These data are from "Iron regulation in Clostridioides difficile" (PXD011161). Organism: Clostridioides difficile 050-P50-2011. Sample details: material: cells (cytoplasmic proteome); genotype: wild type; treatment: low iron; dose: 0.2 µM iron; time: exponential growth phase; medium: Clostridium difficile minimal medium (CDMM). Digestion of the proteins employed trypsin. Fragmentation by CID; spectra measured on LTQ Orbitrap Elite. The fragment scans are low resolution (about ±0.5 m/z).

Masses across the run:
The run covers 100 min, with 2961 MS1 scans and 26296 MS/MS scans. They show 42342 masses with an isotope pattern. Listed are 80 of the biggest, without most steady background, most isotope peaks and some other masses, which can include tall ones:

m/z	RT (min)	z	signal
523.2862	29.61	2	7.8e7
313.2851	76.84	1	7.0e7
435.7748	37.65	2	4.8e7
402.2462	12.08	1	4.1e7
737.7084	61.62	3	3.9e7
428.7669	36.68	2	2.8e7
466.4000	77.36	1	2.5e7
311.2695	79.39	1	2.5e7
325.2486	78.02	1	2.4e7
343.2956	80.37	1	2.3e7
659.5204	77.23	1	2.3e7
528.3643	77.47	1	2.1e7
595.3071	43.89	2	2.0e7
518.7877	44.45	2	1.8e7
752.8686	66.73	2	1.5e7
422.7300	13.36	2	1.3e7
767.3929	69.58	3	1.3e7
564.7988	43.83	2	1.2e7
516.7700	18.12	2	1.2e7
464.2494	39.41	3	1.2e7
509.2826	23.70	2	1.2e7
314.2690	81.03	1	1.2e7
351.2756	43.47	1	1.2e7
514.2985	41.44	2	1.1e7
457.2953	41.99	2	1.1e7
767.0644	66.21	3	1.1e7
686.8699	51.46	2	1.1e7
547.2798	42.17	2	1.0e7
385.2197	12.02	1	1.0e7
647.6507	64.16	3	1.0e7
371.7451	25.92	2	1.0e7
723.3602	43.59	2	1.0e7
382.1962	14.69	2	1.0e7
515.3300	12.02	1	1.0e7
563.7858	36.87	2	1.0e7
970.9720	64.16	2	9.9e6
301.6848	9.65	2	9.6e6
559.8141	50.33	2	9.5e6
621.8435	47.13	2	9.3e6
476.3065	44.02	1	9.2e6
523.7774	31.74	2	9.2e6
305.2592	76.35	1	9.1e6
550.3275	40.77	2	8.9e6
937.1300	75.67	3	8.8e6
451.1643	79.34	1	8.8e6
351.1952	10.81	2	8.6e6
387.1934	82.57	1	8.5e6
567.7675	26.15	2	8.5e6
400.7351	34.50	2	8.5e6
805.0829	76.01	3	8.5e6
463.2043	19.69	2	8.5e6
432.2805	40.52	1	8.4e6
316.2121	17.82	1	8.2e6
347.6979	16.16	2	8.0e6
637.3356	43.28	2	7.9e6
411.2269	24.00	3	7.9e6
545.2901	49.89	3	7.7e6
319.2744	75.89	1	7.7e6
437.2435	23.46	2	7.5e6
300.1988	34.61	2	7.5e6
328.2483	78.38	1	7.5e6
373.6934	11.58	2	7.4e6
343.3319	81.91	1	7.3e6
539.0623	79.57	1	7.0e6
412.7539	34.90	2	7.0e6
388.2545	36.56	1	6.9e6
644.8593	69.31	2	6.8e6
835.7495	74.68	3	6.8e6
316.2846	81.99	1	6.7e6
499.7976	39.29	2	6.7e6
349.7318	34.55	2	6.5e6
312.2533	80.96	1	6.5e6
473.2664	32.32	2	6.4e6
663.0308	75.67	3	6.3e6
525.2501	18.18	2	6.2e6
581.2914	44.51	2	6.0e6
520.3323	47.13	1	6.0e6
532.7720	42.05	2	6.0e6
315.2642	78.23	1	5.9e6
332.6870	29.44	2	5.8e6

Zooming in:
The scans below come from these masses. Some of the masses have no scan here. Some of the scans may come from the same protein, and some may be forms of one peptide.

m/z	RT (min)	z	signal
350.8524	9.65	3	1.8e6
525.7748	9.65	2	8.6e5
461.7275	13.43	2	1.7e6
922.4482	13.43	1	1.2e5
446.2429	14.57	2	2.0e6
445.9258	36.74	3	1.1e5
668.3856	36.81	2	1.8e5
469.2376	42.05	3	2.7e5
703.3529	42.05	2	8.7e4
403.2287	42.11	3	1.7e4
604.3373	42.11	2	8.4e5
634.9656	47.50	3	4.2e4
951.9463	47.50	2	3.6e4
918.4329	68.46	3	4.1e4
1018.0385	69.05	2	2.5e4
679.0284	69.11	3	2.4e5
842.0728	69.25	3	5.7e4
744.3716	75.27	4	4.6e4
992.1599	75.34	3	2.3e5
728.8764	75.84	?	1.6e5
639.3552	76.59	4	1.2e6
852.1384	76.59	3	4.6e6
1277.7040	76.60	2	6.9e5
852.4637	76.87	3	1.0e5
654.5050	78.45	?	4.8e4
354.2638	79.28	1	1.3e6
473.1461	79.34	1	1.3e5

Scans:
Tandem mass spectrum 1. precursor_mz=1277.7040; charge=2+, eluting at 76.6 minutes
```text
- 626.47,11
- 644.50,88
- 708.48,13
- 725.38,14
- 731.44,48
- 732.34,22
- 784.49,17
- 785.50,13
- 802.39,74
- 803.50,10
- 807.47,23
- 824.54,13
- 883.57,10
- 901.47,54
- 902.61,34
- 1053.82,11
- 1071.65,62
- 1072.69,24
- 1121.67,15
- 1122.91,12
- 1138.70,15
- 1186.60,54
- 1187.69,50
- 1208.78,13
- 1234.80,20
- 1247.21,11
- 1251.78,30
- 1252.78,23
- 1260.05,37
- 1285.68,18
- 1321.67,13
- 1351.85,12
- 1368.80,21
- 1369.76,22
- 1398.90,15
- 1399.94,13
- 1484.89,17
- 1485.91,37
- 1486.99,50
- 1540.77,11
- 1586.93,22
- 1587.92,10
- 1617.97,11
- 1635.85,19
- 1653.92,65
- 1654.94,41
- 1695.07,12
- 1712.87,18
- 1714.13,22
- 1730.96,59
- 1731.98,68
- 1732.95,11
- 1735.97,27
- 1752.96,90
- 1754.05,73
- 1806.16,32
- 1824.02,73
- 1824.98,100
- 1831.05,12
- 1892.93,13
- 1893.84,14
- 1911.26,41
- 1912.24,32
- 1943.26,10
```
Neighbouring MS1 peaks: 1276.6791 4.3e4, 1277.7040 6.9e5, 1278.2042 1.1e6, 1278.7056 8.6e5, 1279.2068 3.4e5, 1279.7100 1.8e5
Peak assignments: y6 = 644.50, y7 +S = 731.44, y8 +A = 802.39, y9 +V = 901.47, y11 +GL = 1071.65, y12 +D = 1186.60, y13 +V = 1285.68, y14 +I = 1398.90, y15 +S = 1485.91, y16 +T = 1586.93, y18 +GS = 1730.96, b7 = 725.38, b8 +V = 824.54, b14 = 1368.80, b16 +DG = 1540.77, b17 +L = 1653.92, b18 +V = 1752.96, b19 +A = 1824.02, y6-H2O = 626.47, y8-H2O = 784.49, y9-H2O = 883.57, y18-H2O = 1712.87, b7-NH3 = 708.48, b8-NH3 = 807.47, b12-H2O = 1138.70, b14-NH3 = 1351.85, b17-H2O = 1635.85, b18-NH3 = 1735.97, y7 13C = 732.34, y8 13C = 803.50, y9 13C = 902.61, y11 13C = 1072.69, y12 13C = 1187.69, b14 13C = 1369.76, y14 13C = 1399.94, y16 13C = 1587.92, b17 13C = 1654.94, y18 13C = 1731.98, b18 13C = 1754.05, b19 13C = 1824.98
Ranked matches:
  AVNDIVLVGSTSIVDGLVASPLASEK (0.99)
Protein: Precursor of the S-layer proteins (slpA, Q183M8)

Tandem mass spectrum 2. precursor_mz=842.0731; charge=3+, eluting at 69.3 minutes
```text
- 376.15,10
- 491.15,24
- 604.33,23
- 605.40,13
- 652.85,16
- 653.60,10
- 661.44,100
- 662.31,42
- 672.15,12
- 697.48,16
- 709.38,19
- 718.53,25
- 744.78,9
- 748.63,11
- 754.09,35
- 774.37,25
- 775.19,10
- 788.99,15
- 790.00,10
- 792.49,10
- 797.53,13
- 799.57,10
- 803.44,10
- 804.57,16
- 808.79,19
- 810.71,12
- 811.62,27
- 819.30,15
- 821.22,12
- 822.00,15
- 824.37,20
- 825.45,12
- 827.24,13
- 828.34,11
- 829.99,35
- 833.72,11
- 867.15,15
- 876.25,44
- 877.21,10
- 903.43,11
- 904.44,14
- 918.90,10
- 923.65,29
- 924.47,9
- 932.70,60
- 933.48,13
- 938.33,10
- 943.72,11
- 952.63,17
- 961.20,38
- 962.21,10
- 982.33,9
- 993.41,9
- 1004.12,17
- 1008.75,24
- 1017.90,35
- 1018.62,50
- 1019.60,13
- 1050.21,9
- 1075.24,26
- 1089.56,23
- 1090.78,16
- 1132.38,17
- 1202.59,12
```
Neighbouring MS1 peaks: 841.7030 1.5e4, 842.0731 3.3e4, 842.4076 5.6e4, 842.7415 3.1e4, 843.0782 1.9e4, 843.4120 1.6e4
Peak assignments: y3 +NDK = 376.15, y4 +D = 491.15, y5 +L = 604.33, y6 +G = 661.44, y7 +I = 774.37, y8 +E = 903.43, y9 +D = 1018.62, y10 +A = 1089.56, y11 +I = 1202.59, b7 = 821.22, b13++ = 718.53, b14++ +A = 754.09, b15++ +D = 811.62, b16++ +E = 876.25, b17++ +I = 932.70, b18++ +G = 961.20, b19++ +L = 1017.90, b20++ +D = 1075.24, b21++ +N = 1132.38, b7-H2O = 803.44, y6 13C = 662.31, y7 13C = 775.19, y9 13C = 1019.60
Ranked matches:
  LSGEDRYETSLAIADEIGLDNDK (0.99)
Protein: Precursor of the S-layer proteins (slpA, Q183M8)

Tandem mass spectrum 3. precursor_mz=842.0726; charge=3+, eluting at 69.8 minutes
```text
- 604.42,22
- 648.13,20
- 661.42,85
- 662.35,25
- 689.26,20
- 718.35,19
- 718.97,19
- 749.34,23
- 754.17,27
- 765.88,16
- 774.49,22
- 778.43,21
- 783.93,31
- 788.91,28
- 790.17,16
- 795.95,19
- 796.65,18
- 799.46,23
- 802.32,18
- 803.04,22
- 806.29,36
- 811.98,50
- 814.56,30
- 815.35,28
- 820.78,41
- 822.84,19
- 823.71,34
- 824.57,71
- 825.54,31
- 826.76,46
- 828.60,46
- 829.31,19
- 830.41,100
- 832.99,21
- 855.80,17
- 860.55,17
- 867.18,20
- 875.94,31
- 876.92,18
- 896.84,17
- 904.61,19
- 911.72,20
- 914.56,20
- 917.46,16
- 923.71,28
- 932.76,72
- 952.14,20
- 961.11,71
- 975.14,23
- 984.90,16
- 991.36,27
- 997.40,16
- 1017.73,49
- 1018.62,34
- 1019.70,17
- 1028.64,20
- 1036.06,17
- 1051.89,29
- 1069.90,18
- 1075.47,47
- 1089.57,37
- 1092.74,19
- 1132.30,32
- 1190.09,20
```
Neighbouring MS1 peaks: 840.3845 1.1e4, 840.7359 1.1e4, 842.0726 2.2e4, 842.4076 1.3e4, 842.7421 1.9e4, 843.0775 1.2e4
The same precursor as scan 2 and at about the same time. Recurring here: that scan's b18++, b19++, b20++, b21++, y5, y6, y7 and y10.
Peak assignments: y5 = 604.42, y6 +G = 661.42, y7 +I = 774.49, y10 +ADE = 1089.57, y19++ = 1069.90, b14++ = 754.17, b16++ +DE = 875.94, b17++ +I = 932.76, b18++ +G = 961.11, b19++ +L = 1017.73, b20++ +D = 1075.47, b21++ +N = 1132.30, y6 13C = 662.35
Ranked matches:
  LSGEDRYETSLAIADEIGLDNDK (0.90)
Protein: Precursor of the S-layer proteins (slpA, Q183M8)

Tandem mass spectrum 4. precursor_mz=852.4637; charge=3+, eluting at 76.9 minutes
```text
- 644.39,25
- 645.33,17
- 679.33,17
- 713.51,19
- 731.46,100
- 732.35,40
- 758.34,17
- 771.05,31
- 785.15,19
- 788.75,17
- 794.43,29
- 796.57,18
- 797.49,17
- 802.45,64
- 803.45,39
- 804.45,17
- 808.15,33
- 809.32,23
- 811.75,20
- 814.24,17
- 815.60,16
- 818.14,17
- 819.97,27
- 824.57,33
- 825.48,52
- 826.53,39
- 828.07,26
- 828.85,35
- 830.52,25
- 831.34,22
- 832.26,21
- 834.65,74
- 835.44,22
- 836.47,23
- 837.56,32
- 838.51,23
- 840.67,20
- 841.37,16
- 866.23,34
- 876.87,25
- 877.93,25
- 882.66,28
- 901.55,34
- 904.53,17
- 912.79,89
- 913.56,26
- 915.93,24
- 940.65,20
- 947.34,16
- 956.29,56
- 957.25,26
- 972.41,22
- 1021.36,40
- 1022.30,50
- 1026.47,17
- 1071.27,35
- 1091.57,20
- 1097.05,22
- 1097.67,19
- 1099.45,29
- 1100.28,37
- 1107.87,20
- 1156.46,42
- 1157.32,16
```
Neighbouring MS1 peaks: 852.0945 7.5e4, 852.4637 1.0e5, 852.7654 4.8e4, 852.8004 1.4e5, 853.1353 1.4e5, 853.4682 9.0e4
Against scan 1, the neutral mass is about 0.98 Da heavier. The peaks in common include scan 1's y6, y7, y8 and y9.
Peak assignments: y6 = 644.39, y7 +S = 731.46, y8 +A = 802.45, y9 +V = 901.55, y17++ = 837.56, y18++ +G = 866.23, b8 = 825.48, b17++ = 828.07, b23++ = 1097.05, y7 13C = 732.35, y8 13C = 803.45
Ranked matches:
  AVN(+0.98)DIVLVGSTSIVDGLVASPLASEK (0.55)
Protein: Precursor of the S-layer proteins (slpA, Q183M8), if the peptide is right

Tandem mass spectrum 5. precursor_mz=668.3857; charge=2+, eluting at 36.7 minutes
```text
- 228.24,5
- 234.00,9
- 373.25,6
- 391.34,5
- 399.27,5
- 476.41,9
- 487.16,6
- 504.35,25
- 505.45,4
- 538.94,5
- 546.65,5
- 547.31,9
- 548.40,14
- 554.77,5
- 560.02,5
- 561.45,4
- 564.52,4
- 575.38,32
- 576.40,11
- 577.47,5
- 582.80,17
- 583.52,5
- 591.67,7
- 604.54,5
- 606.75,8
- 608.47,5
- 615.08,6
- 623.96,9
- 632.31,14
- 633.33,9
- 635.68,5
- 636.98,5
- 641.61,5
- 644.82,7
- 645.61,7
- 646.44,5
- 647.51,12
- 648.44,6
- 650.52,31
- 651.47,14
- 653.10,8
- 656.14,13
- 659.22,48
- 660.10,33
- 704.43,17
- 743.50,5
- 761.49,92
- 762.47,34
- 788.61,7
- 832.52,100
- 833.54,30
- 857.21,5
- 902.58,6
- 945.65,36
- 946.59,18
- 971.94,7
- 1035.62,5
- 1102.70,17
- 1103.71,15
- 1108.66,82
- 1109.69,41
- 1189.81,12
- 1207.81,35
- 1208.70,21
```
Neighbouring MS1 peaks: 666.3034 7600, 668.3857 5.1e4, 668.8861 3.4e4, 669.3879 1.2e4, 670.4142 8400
Peak assignments: y5 = 548.40, y6 +V = 647.51, y7 +G = 704.43, y8 +G = 761.49, y9 +A = 832.52, y10 +L = 945.65, y11 +Y = 1108.66, y11++ = 554.77, y12 +V = 1207.81, b2 +KV = 228.24, b3 +Y = 391.34, b4 +L = 504.35, b5 +A = 575.38, b6 +G = 632.31, b8 +GV = 788.61, b9 +N = 902.58, b11 +SI = 1102.70, b12 +S = 1189.81, y8-H2O = 743.50, b3-H2O = 373.25, a4 = 476.41, parent-H2O++ = 659.22, b4 13C = 505.45, b5 13C = 576.40, y6 13C = 648.44, y8 13C = 762.47, y9 13C = 833.54, y10 13C = 946.59, b11 13C = 1103.71, y11 13C = 1109.69, y12 13C = 1208.70
Ranked matches:
  KVYLAGGVNSISK (0.99)
Protein: Precursor of the S-layer proteins (slpA, Q183M8)

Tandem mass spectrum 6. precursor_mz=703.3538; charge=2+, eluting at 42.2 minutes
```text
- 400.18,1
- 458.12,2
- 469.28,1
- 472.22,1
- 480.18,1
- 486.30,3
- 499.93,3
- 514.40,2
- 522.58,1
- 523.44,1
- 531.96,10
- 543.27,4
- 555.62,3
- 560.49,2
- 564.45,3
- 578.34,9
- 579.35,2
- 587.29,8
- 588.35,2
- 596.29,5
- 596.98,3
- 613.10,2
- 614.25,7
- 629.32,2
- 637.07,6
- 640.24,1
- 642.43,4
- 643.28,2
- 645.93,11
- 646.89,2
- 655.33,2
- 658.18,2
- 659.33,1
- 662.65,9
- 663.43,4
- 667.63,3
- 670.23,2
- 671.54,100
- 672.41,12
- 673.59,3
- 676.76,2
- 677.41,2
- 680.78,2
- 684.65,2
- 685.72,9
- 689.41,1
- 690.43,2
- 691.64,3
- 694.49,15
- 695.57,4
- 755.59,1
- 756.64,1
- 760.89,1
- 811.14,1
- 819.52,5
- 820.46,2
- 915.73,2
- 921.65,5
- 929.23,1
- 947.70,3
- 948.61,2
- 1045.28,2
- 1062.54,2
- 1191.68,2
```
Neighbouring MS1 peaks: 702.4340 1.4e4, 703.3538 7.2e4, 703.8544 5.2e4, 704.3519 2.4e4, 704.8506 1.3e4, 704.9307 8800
Peak assignments: y5 = 578.34, y7 +LK = 819.52, y9++ +NE = 531.96, y10++ +E = 596.29, y11++ +V = 645.93, b5 = 587.29, parent-H2O++ = 694.49, y5 13C = 579.35, b5 13C = 588.35, y7 13C = 820.46
Ranked matches:
  DVENELKNM(+15.99)GLK (0.99)
Protein: Precursor of the S-layer proteins (slpA, Q183M8)

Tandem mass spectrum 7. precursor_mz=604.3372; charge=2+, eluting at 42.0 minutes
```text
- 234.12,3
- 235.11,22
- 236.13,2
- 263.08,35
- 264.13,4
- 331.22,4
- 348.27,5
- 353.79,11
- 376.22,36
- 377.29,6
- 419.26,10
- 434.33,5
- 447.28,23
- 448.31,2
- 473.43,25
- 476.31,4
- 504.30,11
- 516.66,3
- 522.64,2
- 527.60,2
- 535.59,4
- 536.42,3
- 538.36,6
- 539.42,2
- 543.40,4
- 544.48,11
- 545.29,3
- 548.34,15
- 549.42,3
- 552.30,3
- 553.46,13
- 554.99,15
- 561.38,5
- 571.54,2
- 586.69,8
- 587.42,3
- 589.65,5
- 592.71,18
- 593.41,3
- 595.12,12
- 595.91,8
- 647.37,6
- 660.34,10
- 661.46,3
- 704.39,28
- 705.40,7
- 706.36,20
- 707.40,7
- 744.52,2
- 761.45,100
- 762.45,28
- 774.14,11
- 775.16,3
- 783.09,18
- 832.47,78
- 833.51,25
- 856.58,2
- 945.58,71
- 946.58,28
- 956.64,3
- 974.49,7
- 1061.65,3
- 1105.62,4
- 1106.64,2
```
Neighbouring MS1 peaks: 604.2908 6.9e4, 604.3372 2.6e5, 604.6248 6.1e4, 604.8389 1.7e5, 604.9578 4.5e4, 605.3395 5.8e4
Compared with scan 5, this peptide measures about 128.10 Da lighter. The peaks in common include that scan's y5, y6, y7, y8, y9, y10 and y11++. Shifted by that mass: scan 5's b3 to 263.08 (b2 here), b4 to 376.22 (b3 here), b5 to 447.28 (b4 here), b6 to 504.30 (b5 here), b8 to 660.34 (b7 here).
Peak assignments: y2 +SK = 234.12, y4 +SI = 434.33, y5 +N = 548.34, y6 +V = 647.37, y7 +G = 704.39, y8 +G = 761.45, y9 +A = 832.47, y10 +L = 945.58, y10++ = 473.43, y11++ +Y = 554.99, b2 +VY = 263.08, b3 +L = 376.22, b4 +A = 447.28, b5 +G = 504.30, b6 +G = 561.38, b7 +V = 660.34, b10 +NSI = 974.49, b11 +S = 1061.65, b6-H2O = 543.40, b10-H2O = 956.64, a2 = 235.11, a3 = 348.27, a4 = 419.26, a5 = 476.31, parent-H2O++ = 595.12, b3 13C = 377.29, b4 13C = 448.31, y5 13C = 549.42, b7 13C = 661.46, y7 13C = 705.40, y8 13C = 762.45, y9 13C = 833.51, y10 13C = 946.58
Ranked matches:
  VYLAGGVNSISK (0.99)
Protein: Precursor of the S-layer proteins (slpA, Q183M8)

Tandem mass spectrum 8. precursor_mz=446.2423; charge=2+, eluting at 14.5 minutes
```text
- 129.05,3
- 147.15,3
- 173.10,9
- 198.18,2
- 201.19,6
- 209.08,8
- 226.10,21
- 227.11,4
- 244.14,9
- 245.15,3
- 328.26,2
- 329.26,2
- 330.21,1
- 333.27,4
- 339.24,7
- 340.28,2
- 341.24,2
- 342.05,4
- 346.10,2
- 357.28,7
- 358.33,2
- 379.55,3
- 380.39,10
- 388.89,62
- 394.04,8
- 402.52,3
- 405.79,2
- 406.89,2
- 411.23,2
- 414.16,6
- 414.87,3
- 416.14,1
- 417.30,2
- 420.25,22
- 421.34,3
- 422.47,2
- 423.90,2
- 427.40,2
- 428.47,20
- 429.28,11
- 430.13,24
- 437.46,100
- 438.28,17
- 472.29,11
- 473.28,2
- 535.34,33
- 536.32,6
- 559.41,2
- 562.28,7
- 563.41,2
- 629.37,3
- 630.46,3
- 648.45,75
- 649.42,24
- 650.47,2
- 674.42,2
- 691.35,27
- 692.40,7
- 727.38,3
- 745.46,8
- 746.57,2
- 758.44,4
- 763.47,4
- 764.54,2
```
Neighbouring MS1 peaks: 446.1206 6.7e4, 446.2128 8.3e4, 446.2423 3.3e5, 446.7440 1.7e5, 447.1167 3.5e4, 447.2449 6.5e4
Peak assignments: y1 +K = 147.15, y3 +SV = 333.27, y4 +S = 420.25, y5 +D = 535.34, y6 +L = 648.45, y7++ +K = 388.89, b2 +DK = 244.14, b3 +L = 357.28, b4 +D = 472.29, b5 +S = 559.41, b7 +SV = 745.46, y7-H2O = 758.44, b2-H2O = 226.10, b3-H2O = 339.24, b6-NH3 = 629.37, b7-H2O = 727.38, parent-H2O++ = 437.46, b3 13C = 358.33, y4 13C = 421.34, b4 13C = 473.28, y5 13C = 536.32, y6 13C = 649.42, b7 13C = 746.57
Ranked matches:
  DKLDSSVK (0.99)
Protein: Precursor of the S-layer proteins (slpA, Q183M8)

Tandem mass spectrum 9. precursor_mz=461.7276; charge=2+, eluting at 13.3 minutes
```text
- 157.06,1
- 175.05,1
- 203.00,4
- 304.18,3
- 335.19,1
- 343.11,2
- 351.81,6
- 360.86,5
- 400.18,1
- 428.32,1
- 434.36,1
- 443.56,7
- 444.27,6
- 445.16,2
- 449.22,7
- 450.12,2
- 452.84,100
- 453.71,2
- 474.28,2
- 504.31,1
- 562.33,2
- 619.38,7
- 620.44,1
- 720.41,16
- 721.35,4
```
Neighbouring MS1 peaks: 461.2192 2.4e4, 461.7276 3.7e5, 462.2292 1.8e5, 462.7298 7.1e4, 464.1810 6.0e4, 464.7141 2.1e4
Peak assignments: y3 +TSK = 335.19, y4 +N = 449.22, y5 +I = 562.33, y6 +G = 619.38, y7 +T = 720.41, y7++ = 360.86, b2 +SD = 203.00, b3 +T = 304.18, b5 +GI = 474.28, y7-H2O++ = 351.81, parent-H2O++ = 452.84, y4 13C = 450.12, y6 13C = 620.44, y7 13C = 721.35
Ranked matches:
  SDTGINTSK (0.99)
Protein: Precursor of the S-layer proteins (slpA, Q183M8)

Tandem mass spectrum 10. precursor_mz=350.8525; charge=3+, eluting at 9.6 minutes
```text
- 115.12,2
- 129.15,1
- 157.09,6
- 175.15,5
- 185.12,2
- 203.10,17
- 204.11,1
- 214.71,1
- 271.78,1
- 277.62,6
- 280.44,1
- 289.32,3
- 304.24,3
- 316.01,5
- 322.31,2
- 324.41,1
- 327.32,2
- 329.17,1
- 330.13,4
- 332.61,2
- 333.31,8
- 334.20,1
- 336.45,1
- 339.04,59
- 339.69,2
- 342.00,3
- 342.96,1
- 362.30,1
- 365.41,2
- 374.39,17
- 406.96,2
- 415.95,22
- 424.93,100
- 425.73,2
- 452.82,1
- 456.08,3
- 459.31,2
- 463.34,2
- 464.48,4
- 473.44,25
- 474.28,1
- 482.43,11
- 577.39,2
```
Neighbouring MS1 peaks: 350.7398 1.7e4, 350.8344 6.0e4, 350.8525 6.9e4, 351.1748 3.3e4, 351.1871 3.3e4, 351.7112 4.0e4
Against scan 9, the neutral mass is about 128.10 Da heavier. Recurring here: scan 9's b2 and b3. Moved by the same mass, divided by the ion's charge: that scan's y3 to 463.34 (y4 here), y7++ to 424.93 (y8++ here).
Peak assignments: y4 = 463.34, y5++ +N = 289.32, y7++ +GI = 374.39, y8++ +T = 424.93, y9++ +D = 482.43, b2 +SD = 203.10, b3 +T = 304.24, y8-H2O++ = 415.95, y9-H2O++ = 473.44, a2 = 175.15
Ranked matches:
  SDTGINTSKK (0.99)
Protein: Precursor of the S-layer proteins (slpA, Q183M8)

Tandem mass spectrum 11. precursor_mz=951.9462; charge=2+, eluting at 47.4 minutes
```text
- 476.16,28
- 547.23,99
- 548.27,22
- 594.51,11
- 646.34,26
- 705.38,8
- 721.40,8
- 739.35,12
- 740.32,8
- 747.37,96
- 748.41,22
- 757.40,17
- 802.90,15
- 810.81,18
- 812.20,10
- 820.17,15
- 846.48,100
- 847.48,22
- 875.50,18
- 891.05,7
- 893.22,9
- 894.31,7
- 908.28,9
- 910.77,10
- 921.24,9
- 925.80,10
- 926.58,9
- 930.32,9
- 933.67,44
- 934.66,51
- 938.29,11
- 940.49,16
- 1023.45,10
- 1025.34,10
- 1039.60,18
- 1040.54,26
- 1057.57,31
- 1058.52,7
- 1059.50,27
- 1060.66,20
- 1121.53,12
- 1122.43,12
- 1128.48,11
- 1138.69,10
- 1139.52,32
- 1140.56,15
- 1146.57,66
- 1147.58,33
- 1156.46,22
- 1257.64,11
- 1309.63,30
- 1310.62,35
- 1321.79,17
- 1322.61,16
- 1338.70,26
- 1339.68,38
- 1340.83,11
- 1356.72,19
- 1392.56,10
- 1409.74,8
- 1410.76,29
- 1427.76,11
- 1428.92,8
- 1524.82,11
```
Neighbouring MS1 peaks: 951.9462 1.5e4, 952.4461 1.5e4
Peak assignments: y5 = 547.23, y6 +V = 646.34, y7 +T = 747.37, y8 +V = 846.48, y10 +NV = 1059.50, y11 +S = 1146.57, y12 +Y = 1309.63, y13 +T = 1410.76, y14 +N = 1524.82, y15++ +N = 820.17, b6 = 757.40, b9 +SNV = 1057.57, b10 +V = 1156.46, b11 +T = 1257.64, b12 +V = 1356.72, b13 +A = 1427.76, b6-H2O = 739.35, b10-NH3 = 1139.52, b12-H2O = 1338.70, b13-H2O = 1409.74, y4 or b4-NH3 = 476.16, y5 13C = 548.27, y7 13C = 748.41, y8 13C = 847.48, b9 13C = 1058.52, y10 13C = 1060.66, b10-NH3 13C = 1140.56, y11 13C = 1147.58, b13 13C = 1428.92
Ranked matches:
  TYNNTYSNVVTVAGEDR (0.99)
Protein: Precursor of the S-layer proteins (slpA, Q183M8)

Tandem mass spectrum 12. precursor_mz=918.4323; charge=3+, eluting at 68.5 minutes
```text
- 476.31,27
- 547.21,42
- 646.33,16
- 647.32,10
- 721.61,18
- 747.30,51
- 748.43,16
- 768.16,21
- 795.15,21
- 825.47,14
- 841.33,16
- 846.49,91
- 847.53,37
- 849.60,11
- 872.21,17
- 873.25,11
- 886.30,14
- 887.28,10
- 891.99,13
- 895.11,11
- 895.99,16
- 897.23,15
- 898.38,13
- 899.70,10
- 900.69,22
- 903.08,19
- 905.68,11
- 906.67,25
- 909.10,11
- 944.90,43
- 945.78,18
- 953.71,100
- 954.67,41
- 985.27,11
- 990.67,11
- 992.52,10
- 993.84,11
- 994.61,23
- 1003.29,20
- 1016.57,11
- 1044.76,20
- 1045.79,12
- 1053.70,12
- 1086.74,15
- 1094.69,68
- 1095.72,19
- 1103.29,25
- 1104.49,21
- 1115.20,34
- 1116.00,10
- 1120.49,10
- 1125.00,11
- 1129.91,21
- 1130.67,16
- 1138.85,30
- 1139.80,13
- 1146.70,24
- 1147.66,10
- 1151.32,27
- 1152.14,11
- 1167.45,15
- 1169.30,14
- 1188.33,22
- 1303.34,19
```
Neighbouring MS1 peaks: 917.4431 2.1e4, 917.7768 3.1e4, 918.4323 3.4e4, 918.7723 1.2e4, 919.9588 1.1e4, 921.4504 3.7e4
Peak assignments: y4 = 476.31, y5 +A = 547.21, y6 +V = 646.33, y7 +T = 747.30, y8 +V = 846.49, y11 +SNV = 1146.70, b7 = 849.60, b16++ = 953.71, b17++ +V = 1003.29, b18++ +T = 1053.70, b19++ +V = 1103.29, b20++ +A = 1138.85, b21++ +G = 1167.45, y7 13C = 748.43, y8 13C = 847.53, y11 13C = 1147.66
Ranked matches:
  DYVDDLKTYNNTYSNVVTVAGEDR at M+2 (0.45)
  DYVDDLKTYNN(+0.98)TYSNVVTVAGEDR at M+1 (0.20)
  DYVDDLKTYN(+0.98)NTYSNVVTVAGEDR at M+1 (0.15)
The 1 Da shift has two readings: isotope or deamidation.
Protein: Precursor of the S-layer proteins (slpA, Q183M8)

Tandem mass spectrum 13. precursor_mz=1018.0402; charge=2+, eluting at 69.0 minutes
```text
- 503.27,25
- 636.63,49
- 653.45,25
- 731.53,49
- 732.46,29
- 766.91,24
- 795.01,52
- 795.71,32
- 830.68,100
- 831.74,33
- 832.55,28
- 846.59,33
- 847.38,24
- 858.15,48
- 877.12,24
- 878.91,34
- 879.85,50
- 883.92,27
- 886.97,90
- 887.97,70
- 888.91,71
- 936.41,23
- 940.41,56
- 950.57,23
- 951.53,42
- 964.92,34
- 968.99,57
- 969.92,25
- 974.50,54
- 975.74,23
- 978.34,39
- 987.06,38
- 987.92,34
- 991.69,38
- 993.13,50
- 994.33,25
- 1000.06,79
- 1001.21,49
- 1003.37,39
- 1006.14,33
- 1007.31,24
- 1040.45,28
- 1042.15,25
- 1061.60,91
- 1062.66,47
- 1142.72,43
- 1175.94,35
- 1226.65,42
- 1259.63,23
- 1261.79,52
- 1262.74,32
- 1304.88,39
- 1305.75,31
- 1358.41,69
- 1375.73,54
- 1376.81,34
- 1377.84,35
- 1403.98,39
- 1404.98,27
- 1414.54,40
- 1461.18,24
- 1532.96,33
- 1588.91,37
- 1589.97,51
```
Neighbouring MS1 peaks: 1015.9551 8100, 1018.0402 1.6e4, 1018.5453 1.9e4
Against scan 7, the neutral mass is about 827.41 Da heavier. Moved by the same mass, divided by the ion's charge: that scan's y2 to 1061.60 (y9 here), y4 to 1261.79 (y11 here), y5 to 1375.73 (y12 here), y8 to 1588.91 (y15 here), y10++ to 886.97 (y17++ here).
Peak assignments: y4 = 503.27, y6 +VE = 731.53, y7 +D = 846.59, y8 +K = 974.50, y9 +S = 1061.60, y11 +SI = 1261.79, y12 +N = 1375.73, y15 +GGV = 1588.91, y15++ = 795.01, y16++ +A = 830.68, y17++ +L = 886.97, b15 = 1532.96, y6 13C = 732.46, y9 13C = 1062.66, y11 13C = 1262.74, y12 13C = 1376.81
Ranked matches:
  VYLAGGVNSISKDVENELK (0.99)
Protein: Precursor of the S-layer proteins (slpA, Q183M8)

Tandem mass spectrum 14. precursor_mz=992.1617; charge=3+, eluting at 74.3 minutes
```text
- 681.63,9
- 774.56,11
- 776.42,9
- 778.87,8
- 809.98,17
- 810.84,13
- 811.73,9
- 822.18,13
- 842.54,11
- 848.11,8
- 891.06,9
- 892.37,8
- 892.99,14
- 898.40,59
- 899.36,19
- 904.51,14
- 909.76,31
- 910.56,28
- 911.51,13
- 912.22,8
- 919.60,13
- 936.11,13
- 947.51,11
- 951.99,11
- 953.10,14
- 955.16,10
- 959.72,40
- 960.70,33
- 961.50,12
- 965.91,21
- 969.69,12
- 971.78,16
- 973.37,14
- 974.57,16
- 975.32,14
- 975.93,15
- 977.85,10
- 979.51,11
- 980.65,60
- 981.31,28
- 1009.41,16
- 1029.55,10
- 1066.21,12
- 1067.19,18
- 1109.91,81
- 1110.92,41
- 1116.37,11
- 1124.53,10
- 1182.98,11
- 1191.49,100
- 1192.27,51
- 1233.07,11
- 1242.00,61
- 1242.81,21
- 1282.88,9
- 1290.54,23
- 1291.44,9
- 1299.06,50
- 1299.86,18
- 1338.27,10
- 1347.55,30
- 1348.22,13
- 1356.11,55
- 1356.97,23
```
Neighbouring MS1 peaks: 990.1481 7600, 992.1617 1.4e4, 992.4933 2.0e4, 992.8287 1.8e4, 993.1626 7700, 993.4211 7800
Peak assignments: y14++ = 774.56, y15++ +A = 809.98, y17++ +TV = 909.76, y18++ +V = 959.72, y20++ +NV = 1066.21, y21++ +S = 1109.91, y22++ +Y = 1191.49, y23++ +T = 1242.00, y24++ +N = 1299.06, y25++ +N = 1356.11
Ranked matches:
  TYNNTYSNVVTVAGEDRIETAIELSSK (0.99)
Protein: Precursor of the S-layer proteins (slpA, Q183M8)

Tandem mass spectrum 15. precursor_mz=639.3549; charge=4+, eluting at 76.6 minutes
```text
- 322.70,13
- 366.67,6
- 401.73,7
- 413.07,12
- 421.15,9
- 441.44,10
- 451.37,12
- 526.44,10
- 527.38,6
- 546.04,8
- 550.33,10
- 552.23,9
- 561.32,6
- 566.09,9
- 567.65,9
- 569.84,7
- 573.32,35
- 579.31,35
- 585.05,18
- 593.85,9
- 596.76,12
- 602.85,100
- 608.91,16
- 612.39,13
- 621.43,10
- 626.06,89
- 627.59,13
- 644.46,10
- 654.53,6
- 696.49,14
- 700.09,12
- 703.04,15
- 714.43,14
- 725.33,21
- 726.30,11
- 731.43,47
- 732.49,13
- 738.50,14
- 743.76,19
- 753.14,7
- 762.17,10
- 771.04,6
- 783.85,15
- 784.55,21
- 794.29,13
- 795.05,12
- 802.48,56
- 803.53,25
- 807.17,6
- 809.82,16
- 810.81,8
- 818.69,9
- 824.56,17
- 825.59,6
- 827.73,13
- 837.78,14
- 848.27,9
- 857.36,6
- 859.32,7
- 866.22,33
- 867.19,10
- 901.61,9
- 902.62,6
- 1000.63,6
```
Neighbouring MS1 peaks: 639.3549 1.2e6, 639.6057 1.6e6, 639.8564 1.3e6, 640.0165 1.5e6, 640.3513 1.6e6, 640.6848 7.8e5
Same neutral mass as scan 1, at another charge and at about the same time. The peaks in common include that scan's b8, y6, y7, y8 and y9.
Peak assignments: y6 = 644.46, y6++ = 322.70, y7 +S = 731.43, y8 +A = 802.48, y8++ = 401.73, y9 +V = 901.61, y9++ = 451.37, y12++ +DGL = 593.85, y14++ +IV = 700.09, y15++ +S = 743.76, y16++ +T = 794.29, y17++ +S = 837.78, y18++ +G = 866.22, b6 = 612.39, b8 +LV = 824.56, b16++ = 771.04, b17++ +L = 827.73, y7-NH3 = 714.43, b17-H2O++ = 818.69, y7 13C = 732.49, y8 13C = 803.53, b8 13C = 825.59, y9 13C = 902.62
Ranked matches:
  AVNDIVLVGSTSIVDGLVASPLASEK (0.90)
Protein: Precursor of the S-layer proteins (slpA, Q183M8)

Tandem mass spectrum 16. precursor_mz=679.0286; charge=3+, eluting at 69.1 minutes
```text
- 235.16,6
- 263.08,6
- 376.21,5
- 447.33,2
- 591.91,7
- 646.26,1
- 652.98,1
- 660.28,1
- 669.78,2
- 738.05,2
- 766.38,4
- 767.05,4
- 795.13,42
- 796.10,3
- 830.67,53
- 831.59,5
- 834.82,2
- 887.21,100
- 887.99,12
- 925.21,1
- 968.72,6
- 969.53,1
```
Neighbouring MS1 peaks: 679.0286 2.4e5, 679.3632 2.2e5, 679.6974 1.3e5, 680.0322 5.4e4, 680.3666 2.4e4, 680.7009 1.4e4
The same neutral mass as scan 13, at another charge and at about the same time. Recurring here: scan 13's y15++, y16++ and y17++.
Peak assignments: y14++ = 766.38, y15++ +G = 795.13, y16++ +A = 830.67, y17++ +L = 887.21, y17+++ = 591.91, y18++ +Y = 968.72, b2 +VY = 263.08, b3 +L = 376.21, a2 = 235.16
Ranked matches:
  VYLAGGVNSISKDVENELK (0.99)
Protein: Precursor of the S-layer proteins (slpA, Q183M8)

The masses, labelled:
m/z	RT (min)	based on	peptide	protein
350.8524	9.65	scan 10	SDTGINTSKK	slpA
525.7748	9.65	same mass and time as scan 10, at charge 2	SDTGINTSKK	slpA
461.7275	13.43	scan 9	SDTGINTSK	slpA
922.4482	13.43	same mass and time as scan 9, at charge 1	SDTGINTSK	slpA
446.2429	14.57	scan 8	DKLDSSVK	slpA
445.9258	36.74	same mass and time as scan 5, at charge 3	KVYLAGGVNSISK	slpA
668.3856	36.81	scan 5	KVYLAGGVNSISK	slpA
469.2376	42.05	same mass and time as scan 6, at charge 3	DVENELKNM(+15.99)GLK	slpA
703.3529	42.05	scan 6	DVENELKNM(+15.99)GLK	slpA
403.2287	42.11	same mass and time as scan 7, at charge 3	VYLAGGVNSISK	slpA
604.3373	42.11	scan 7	VYLAGGVNSISK	slpA
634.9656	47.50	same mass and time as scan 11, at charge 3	TYNNTYSNVVTVAGEDR	slpA
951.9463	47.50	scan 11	TYNNTYSNVVTVAGEDR	slpA
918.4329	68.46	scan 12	DYVDDLKTYNNTYSNVVTVAGEDR at M+2 (uncertain)	slpA
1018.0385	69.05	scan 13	VYLAGGVNSISKDVENELK	slpA
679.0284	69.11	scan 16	VYLAGGVNSISKDVENELK	slpA
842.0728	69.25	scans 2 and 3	LSGEDRYETSLAIADEIGLDNDK	slpA
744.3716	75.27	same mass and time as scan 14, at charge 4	TYNNTYSNVVTVAGEDRIETAIELSSK	slpA
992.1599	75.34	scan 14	TYNNTYSNVVTVAGEDRIETAIELSSK	slpA
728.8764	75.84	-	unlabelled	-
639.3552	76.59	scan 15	AVNDIVLVGSTSIVDGLVASPLASEK	slpA
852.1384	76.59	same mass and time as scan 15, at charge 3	AVNDIVLVGSTSIVDGLVASPLASEK	slpA
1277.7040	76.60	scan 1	AVNDIVLVGSTSIVDGLVASPLASEK	slpA
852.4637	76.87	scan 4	AVN(+0.98)DIVLVGSTSIVDGLVASPLASEK (uncertain)	slpA, if the peptide is right
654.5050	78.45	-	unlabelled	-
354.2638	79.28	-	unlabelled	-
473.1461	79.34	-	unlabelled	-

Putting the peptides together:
- Scans 1, 2, 3, 5, 6, 7, 8, 9, 10, 11, 12, 13, 14, 15 and 16: 12 peptides of Precursor of the S-layer proteins (slpA, Q183M8). These scans cover residues 371-404, 418-443, 453-460, 471-504 and 508-530 of its 719 residues. Scan 4 may belong here too.